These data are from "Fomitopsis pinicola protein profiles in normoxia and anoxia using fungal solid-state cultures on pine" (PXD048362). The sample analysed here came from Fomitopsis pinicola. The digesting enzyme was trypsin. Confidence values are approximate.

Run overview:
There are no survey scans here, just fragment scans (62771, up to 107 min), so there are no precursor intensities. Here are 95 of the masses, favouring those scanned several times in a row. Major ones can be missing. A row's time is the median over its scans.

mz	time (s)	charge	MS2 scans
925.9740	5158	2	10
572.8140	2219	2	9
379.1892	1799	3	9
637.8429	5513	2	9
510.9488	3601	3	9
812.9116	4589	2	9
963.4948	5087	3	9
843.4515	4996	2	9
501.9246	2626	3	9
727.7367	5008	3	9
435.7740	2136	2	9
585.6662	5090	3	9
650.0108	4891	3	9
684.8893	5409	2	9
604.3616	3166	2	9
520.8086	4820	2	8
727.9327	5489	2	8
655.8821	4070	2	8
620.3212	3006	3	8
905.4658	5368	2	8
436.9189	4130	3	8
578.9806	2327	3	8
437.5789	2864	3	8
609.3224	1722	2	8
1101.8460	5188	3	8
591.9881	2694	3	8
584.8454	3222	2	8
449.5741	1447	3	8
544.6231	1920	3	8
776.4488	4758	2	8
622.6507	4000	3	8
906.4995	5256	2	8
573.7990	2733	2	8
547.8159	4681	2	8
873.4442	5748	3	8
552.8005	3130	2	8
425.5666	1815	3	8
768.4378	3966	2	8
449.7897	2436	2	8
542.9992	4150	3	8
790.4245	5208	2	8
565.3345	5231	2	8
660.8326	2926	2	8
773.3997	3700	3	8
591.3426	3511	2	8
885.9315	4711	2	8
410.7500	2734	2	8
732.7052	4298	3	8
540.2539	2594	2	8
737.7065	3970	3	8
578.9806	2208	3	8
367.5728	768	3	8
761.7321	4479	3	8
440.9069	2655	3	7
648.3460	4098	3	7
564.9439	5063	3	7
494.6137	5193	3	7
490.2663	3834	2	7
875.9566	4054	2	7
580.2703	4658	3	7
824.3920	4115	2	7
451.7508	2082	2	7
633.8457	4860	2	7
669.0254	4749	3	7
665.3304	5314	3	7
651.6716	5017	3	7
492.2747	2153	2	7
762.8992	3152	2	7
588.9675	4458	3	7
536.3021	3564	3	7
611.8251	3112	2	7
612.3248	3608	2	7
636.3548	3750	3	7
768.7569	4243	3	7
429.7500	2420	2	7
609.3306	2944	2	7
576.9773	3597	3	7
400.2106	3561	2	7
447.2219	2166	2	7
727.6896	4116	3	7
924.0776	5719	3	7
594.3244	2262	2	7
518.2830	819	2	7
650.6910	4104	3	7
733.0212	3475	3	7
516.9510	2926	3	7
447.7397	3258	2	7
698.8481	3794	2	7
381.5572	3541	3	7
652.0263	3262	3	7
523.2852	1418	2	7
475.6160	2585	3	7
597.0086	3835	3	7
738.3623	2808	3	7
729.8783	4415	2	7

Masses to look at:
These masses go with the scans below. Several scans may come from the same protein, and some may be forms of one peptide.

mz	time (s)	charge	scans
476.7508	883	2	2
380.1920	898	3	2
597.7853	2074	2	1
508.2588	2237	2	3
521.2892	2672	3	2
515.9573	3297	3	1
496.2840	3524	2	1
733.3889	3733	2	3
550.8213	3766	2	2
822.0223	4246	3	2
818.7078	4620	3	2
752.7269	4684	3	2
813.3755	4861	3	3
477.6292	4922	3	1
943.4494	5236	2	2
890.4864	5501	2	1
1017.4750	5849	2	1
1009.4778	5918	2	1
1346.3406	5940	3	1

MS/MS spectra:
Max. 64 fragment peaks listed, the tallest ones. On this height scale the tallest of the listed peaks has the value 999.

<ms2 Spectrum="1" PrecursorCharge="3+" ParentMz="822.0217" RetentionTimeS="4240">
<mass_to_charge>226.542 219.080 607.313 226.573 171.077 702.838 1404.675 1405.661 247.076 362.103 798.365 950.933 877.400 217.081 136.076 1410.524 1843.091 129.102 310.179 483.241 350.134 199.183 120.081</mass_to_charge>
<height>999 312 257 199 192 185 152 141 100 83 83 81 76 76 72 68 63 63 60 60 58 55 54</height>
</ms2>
Sequence: DMDTTFDSFPDENKVDPEAYK
Certainty: high
Close rivals: -
Annotation: 120.08 immonium F, 129.10 y1-H2O, 136.08 immonium Y, 217.08 internal DT, 219.08 a2, 247.08 b2, 310.18 y2, 350.13 internal FDS, 362.10 b3, 607.31 y5, 702.84 y12^2, 877.40 y15^2, 950.93 y16^2, 1404.68 y12

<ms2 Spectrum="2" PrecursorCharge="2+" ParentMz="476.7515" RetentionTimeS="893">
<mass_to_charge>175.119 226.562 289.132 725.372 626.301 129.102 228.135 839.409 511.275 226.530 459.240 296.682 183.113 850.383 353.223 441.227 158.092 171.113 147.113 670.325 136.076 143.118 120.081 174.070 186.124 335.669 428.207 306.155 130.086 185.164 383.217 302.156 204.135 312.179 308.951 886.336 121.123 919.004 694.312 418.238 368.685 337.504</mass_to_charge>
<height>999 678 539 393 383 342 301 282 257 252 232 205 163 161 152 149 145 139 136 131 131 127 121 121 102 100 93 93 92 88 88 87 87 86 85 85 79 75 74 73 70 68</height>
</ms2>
Sequence: INVDQAHR
Certainty: very high
Close rivals: -
Annotation: 158.09 y1-NH3, 175.12 y1, 228.14 b2, 312.18 y2, 383.22 y3, 511.28 y4, 626.30 y5, 725.37 y6, 839.41 y7

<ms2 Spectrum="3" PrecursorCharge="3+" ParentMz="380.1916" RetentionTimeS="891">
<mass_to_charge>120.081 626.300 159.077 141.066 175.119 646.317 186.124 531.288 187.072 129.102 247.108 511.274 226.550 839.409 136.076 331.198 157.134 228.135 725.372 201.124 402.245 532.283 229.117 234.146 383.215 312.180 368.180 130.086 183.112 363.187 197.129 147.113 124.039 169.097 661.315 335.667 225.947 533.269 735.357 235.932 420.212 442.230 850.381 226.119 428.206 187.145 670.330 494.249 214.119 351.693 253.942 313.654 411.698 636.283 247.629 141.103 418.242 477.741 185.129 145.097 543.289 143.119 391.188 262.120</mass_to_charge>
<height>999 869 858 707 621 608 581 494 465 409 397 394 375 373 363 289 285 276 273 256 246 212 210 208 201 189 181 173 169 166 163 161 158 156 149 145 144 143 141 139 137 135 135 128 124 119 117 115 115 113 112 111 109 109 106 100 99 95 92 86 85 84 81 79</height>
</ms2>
Compared with scan 2, this peptide measures about 186.06 Da heavier. Recurring here: that scan's y1, y2, y3, y4, y5, y6 and y7.
Sequence: GEINVDQAHR
Certainty: very high
Close rivals: -
Annotation: 159.08 a2, 175.12 y1, 187.07 b2, 247.63 y4-NH3^2, 312.18 y2, 313.65 y5^2, 363.19 y6^2, 383.22 y3, 411.70 y7-NH3^2, 420.21 y7^2, 442.23 internal INVD, 494.25 y4-NH3, 511.27 y4, 626.30 y5, 725.37 y6, 839.41 y7

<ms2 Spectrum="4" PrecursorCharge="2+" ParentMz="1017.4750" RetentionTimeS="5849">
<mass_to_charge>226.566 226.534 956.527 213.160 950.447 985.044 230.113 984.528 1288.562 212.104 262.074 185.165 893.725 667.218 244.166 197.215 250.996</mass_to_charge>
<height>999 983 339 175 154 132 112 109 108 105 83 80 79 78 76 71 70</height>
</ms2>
Sequence: AASLGEFNFFSAWM[+15.9949]SQPK
Certainty: low
Close rivals: -
Annotation: 212.10 b3-H2O, 230.11 b3, 244.17 y2, 950.45 y8

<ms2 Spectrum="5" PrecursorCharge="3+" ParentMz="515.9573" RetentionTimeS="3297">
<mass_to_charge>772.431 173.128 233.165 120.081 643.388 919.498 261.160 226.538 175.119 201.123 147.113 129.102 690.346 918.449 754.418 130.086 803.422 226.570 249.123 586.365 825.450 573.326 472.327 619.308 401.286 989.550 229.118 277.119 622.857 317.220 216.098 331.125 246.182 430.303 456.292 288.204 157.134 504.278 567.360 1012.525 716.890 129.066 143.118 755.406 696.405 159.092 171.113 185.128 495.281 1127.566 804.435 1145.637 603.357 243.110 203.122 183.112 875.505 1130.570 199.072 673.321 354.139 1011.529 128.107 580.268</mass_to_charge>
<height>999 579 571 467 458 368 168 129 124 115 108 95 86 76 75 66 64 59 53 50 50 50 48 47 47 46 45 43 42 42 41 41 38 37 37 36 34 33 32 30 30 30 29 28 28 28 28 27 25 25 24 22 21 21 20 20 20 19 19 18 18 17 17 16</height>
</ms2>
Sequence: LGMVGVNGSKFPAIR
Certainty: very high
Close rivals: -
Annotation: 120.08 immonium F, 143.12 a2, 171.11 b2, 175.12 y1, 288.20 y2, 456.29 y4, 495.28 y9^2, 573.33 y11^2, 603.36 y5, 622.86 y12^2, 716.89 y14^2, 875.51 y8, 989.55 y9, 1145.64 y11
Probable second peptide in the scan: SLTNDWEEHLAVK, 3+, precursor 514.59. Ions: 147.11 y1, 201.12 b2, 246.18 y2, 317.22 y3, 430.30 y4, 567.36 y5, 696.41 y6, 825.45 y7, 1011.53 y8

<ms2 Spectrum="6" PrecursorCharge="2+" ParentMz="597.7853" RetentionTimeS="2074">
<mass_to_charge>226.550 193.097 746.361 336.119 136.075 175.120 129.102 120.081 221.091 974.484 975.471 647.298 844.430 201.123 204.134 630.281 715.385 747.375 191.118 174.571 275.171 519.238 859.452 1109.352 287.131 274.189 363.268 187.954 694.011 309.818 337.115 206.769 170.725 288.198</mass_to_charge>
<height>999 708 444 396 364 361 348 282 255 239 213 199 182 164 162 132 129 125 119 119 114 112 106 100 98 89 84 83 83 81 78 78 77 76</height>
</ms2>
Sequence: GYDIVQDEAGK
Certainty: very high
Close rivals: -
Annotation: 129.10 y1-H2O, 136.08 immonium Y, 193.10 a2, 204.13 y2, 221.09 b2, 275.17 y3, 336.12 b3, 519.24 y5, 630.28 y6-NH3, 647.30 y6, 746.36 y7, 859.45 y8, 974.48 y9

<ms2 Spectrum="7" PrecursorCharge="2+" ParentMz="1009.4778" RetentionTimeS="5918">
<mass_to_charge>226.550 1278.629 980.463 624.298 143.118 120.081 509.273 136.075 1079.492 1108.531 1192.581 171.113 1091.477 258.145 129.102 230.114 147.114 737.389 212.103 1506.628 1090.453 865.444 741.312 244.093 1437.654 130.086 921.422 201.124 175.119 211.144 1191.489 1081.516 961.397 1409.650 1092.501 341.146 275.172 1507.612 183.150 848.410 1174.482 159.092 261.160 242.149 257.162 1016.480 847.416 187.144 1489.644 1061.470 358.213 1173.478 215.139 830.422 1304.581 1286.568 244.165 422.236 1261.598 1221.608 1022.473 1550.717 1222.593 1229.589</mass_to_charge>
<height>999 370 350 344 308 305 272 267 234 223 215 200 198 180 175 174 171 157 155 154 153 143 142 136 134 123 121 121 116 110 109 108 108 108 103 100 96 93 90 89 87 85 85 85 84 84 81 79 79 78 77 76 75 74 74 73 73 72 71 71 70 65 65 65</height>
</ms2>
Sequence: AASLGEFNFFSAWMSQPK
Certainty: high
Close rivals: -
Annotation: 120.08 immonium F, 129.10 y1-H2O, 130.09 y1-NH3, 147.11 y1, 159.09 immonium W, 212.10 b3-H2O, 230.11 b3, 244.17 y2, 847.42 y7, 1081.52 y9

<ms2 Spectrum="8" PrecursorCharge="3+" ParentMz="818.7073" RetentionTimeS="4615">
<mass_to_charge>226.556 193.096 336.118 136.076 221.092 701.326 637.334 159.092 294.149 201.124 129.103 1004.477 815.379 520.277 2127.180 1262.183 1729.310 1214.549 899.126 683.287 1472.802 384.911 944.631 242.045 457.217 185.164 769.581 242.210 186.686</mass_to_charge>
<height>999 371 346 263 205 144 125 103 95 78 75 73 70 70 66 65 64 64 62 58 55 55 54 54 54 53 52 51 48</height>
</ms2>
Sequence: GYDIVQDEAGKNWYNPFYM[+15.9949]K
Certainty: high
Close rivals: -
Annotation: 129.10 y1-H2O, 136.08 immonium Y, 159.09 immonium W, 193.10 a2, 221.09 b2, 294.15 y2, 336.12 b3, 457.22 y3, 637.33 y5-CH4SO, 701.33 y5, 815.38 y6

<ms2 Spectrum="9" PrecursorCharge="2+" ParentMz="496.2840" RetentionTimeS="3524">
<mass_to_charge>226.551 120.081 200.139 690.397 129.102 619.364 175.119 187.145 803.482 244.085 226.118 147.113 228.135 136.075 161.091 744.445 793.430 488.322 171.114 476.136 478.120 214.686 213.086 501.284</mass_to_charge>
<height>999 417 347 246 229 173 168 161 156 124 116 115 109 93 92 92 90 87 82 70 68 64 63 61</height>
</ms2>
Sequence: STLAMSILR
Certainty: very high
Close rivals: -
Annotation: 161.09 a2, 175.12 y1, 488.32 y4, 619.36 y5, 690.40 y6, 803.48 y7

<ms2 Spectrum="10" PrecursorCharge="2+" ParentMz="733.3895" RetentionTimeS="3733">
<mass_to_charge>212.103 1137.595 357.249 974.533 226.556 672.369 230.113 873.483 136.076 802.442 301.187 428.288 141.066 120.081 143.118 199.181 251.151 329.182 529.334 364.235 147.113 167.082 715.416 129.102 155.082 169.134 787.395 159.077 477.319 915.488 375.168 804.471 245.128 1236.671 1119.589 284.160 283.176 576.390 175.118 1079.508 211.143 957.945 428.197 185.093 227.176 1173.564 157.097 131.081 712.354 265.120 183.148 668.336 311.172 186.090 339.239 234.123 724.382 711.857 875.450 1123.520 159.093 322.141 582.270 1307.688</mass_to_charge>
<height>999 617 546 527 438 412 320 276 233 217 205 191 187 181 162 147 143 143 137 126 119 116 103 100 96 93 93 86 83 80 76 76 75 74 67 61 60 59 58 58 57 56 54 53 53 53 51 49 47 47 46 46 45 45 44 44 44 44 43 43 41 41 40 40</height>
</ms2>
Sequence: GTAVYTASWTAPLK
Certainty: very high
Close rivals: -
Annotation: 129.10 y1-H2O, 131.08 a2, 136.08 immonium Y, 141.07 b2-H2O, 147.11 y1, 159.08 b2, 159.09 immonium W, 183.15 internal PL-CO, 211.14 internal PL, 212.10 b3-H2O, 230.11 b3, 265.12 internal YT, 301.19 a4, 311.17 b4-H2O, 329.18 b4, 339.24 y3-H2O, 357.25 y3, 375.17 internal SWT, 428.29 y4, 529.33 y5, 715.42 y6, 724.38 prec-H2O^2, 802.44 y7, 873.48 y8, 974.53 y9, 1119.59 y10-H2O, 1137.60 y10, 1236.67 y11, 1307.69 y12

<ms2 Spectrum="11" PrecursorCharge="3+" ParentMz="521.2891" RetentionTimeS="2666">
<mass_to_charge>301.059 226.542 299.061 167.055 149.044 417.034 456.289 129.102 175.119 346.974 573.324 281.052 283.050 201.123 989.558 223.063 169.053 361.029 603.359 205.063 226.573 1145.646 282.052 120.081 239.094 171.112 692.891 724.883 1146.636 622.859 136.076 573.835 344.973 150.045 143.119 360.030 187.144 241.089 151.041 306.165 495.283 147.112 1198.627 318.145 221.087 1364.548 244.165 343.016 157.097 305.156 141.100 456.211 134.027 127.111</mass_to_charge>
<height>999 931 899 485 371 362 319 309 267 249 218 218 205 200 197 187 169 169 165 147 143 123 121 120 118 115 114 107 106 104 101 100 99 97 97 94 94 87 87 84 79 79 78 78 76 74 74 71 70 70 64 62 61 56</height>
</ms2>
Relative to scan 5, the neutral mass is about 16.00 Da heavier. Shared peaks include that scan's y1, y4, y5, y9, y9^2, y11, y11^2 and y12^2. Shifted by that mass, divided by the ion's charge: scan 5's y14^2 to 724.88.
Sequence: LGM[+15.9949]VGVNGSKFPAIR
Certainty: very high
Close rivals: -
Annotation: 120.08 immonium F, 143.12 a2, 171.11 b2, 175.12 y1, 318.15 b3, 456.29 y4, 495.28 y9^2, 573.32 y11^2, 603.36 y5, 622.86 y12^2, 692.89 y14-CH4SO^2, 724.88 y14^2, 989.56 y9, 1145.65 y11

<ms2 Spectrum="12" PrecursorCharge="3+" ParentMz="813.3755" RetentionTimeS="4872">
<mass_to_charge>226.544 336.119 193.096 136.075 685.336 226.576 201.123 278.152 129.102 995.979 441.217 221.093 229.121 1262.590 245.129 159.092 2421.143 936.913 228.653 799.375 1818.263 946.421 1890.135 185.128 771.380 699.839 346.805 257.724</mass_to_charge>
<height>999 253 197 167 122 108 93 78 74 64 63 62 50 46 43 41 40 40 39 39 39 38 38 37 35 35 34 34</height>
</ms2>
Relative to scan 8, this peptide measures about 16.00 Da lighter. Shared peaks include that scan's b2 and b3. Shifted by that mass: that scan's y2 to 278.15, y3 to 441.22, y5 to 685.34, y6 to 799.38.
Sequence: GYDIVQDEAGKNWYNPFYMK
Certainty: high
Close rivals: -
Annotation: 129.10 y1-H2O, 136.08 immonium Y, 159.09 immonium W, 193.10 a2, 221.09 b2, 278.15 y2, 336.12 b3, 441.22 y3, 685.34 y5, 799.38 y6, 936.91 y15-H2O^2, 1262.59 y9

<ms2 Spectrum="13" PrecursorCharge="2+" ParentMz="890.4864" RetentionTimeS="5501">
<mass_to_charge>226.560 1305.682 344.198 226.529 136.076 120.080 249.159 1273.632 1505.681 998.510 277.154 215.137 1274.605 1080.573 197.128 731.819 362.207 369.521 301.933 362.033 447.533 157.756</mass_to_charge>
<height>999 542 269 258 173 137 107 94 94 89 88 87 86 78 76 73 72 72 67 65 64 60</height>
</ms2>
Sequence: ITFIPQDATLFSGTLR
Certainty: high
Close rivals: -
Annotation: 120.08 immonium F, 197.13 b2-H2O, 215.14 b2, 344.20 b3-H2O, 362.21 b3, 1080.57 y10, 1305.68 y12

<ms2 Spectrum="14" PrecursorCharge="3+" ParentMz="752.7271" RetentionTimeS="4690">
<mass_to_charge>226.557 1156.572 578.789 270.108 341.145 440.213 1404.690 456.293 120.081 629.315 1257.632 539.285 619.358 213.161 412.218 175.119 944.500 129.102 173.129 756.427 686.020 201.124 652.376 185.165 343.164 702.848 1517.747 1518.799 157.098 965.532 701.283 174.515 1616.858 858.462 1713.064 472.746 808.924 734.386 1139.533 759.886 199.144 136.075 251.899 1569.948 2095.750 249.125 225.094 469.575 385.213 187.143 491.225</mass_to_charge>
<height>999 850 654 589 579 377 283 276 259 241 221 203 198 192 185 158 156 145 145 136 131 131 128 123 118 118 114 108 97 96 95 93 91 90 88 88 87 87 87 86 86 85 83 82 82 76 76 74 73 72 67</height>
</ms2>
Sequence: LSPGDAVVIFTPDSTHYPIAR
Certainty: very high
Close rivals: -
Annotation: 120.08 immonium F, 136.08 immonium Y, 173.13 a2, 175.12 y1, 185.17 internal VI-CO, 199.14 internal VV, 201.12 b2, 213.16 internal VI, 249.13 internal FT, 270.11 internal PGD, 341.15 internal PGDA, 343.16 internal GDAV, 440.21 internal PGDAV, 456.29 y4, 472.75 y8^2, 539.29 internal PGDAVV, 578.79 y10^2, 619.36 y5, 629.32 y11^2, 686.02 y19^3, 702.85 y12^2, 756.43 y6, 808.92 y14^2, 858.46 y15^2, 944.50 y8, 1139.53 y10-NH3, 1156.57 y10, 1257.63 y11, 1404.69 y12, 1616.86 y14

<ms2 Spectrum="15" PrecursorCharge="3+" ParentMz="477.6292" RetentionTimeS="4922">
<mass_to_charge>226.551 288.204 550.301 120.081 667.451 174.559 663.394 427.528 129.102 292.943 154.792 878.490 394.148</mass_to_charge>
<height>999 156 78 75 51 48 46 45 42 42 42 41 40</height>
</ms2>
Sequence: KIGVVGLTLFDLR
Certainty: high
Close rivals: -
Annotation: 120.08 immonium F, 288.20 y2, 550.30 y4, 663.39 y5, 667.45 b7

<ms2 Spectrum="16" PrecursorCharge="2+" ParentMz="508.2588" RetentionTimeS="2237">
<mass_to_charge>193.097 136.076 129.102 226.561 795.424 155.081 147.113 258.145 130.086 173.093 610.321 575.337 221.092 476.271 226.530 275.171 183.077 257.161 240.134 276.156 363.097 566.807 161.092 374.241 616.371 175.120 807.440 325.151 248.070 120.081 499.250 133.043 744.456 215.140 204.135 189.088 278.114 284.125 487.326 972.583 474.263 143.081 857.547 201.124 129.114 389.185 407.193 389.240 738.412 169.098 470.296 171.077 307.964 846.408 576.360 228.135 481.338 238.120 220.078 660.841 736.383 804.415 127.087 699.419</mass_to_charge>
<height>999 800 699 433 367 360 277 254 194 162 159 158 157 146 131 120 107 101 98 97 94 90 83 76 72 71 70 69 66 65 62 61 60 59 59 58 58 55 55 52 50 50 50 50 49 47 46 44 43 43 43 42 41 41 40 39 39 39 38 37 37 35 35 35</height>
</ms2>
Sequence: GYGYVSIEK
Certainty: very high
Close rivals: -
Annotation: 129.10 y1-H2O, 130.09 y1-NH3, 136.08 immonium Y, 147.11 y1, 193.10 a2, 201.12 internal SI, 221.09 b2, 258.15 y2-H2O, 276.16 y2, 278.11 b3, 389.24 y3, 407.19 internal GYVS, 476.27 y4, 499.25 prec-H2O^2, 575.34 y5, 738.41 y6, 795.42 y7
Probable second peptide in the scan: EATSC[+57.0215]DLKELVQK, 3+, precursor 507.59. Ions: 275.17 y2, 374.24 y3, 487.33 y4, 616.37 y5, 857.55 y7

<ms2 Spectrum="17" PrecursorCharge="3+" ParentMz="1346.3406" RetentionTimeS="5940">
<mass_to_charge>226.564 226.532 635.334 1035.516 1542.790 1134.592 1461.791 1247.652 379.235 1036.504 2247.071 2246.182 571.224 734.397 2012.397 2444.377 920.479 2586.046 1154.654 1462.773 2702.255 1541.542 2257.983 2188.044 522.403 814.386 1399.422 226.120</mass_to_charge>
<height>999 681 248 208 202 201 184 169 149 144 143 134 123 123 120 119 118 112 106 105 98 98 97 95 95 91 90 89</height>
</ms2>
Sequence: VVASAATGIATSEPYNC[+57.0215]VPQTEDTITLLVDWVSLNSSK
Certainty: low
Close rivals: -
Annotation: 635.33 y6, 734.40 y7, 920.48 y8, 1035.52 y9, 1134.59 y10, 1247.65 y11, 1461.79 y13, 2246.18 y20, 2247.07 b22

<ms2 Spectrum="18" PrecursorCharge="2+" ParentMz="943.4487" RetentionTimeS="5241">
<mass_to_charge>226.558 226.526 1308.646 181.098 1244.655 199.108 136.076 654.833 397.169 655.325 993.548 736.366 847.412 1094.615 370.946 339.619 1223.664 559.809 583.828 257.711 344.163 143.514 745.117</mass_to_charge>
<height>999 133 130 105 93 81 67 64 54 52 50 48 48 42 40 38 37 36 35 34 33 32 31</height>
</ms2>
Sequence: unassigned

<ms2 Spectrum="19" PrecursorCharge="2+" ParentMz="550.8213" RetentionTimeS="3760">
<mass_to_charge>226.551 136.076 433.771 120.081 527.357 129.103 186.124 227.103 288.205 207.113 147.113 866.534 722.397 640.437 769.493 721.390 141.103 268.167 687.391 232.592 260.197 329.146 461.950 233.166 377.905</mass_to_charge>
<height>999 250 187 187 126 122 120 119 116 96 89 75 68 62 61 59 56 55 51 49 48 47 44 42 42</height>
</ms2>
Sequence: YAPELPAVLK
Certainty: very high
Close rivals: -
Annotation: 129.10 y1-H2O, 136.08 immonium Y, 147.11 y1, 207.11 a2, 260.20 y2, 268.17 internal PAV, 433.77 y8^2, 527.36 y5, 640.44 y6, 866.53 y8

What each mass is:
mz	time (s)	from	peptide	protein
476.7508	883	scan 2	INVDQAHR	NAD-binding protein (S8FSR0)
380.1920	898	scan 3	GEINVDQAHR	NAD-binding protein (S8FSR0)
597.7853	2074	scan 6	GYDIVQDEAGK	NAD-binding protein (S8FSR0)
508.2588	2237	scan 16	GYGYVSIEK	NAD-binding protein (S8FSR0)
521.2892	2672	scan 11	LGM[+15.9949]VGVNGSKFPAIR	NAD-binding protein (S8FSR0)
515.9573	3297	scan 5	LGMVGVNGSKFPAIR	NAD-binding protein (S8FSR0)
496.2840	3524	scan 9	STLAMSILR	Multidrug resistance-associated ABC transporter (S8EUQ7)
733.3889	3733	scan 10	GTAVYTASWTAPLK	NAD-binding protein (S8FSR0)
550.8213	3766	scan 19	YAPELPAVLK	Multidrug resistance-associated ABC transporter (S8EUQ7)
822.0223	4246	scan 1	DMDTTFDSFPDENKVDPEAYK	NAD-binding protein (S8FSR0)
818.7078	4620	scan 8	GYDIVQDEAGKNWYNPFYM[+15.9949]K	NAD-binding protein (S8FSR0)
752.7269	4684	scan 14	LSPGDAVVIFTPDSTHYPIAR	NAD-binding protein (S8FSR0)
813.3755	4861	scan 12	GYDIVQDEAGKNWYNPFYMK	NAD-binding protein (S8FSR0)
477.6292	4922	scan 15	KIGVVGLTLFDLR	NAD-binding protein (S8FSR0)
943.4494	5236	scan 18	not assigned	-
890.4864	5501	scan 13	ITFIPQDATLFSGTLR	Multidrug resistance-associated ABC transporter (S8EUQ7)
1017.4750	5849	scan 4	AASLGEFNFFSAWM[+15.9949]SQPK (uncertain)	NAD-binding protein (S8FSR0), if the peptide is right
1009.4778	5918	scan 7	AASLGEFNFFSAWMSQPK	NAD-binding protein (S8FSR0)
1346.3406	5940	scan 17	VVASAATGIATSEPYNC[+57.0215]VPQTEDTITLLVDWVSLNSSK (uncertain)	NAD-binding protein (S8FSR0), if the peptide is right

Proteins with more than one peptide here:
- Scans 1, 2, 3, 5, 6, 7, 8, 10, 11, 12, 14, 15 and 16: 11 peptides of NAD-binding protein (FOMPIDRAFT_148670, S8FSR0, Fomitopsis schrenkii). These scans cover residues 33-45, 53-67, 80-100, 106-126, 181-198, 279-292, 308-337 and 351-359 of its 420 residues. Scans 4 and 17 may belong here too.
- Scans 9, 13 and 19: 3 peptides of Multidrug resistance-associated ABC transporter (FOMPIDRAFT_1136249, S8EUQ7, Fomitopsis schrenkii). These scans cover residues 1395-1404, 1427-1435 and 1463-1478 of its 1683 residues.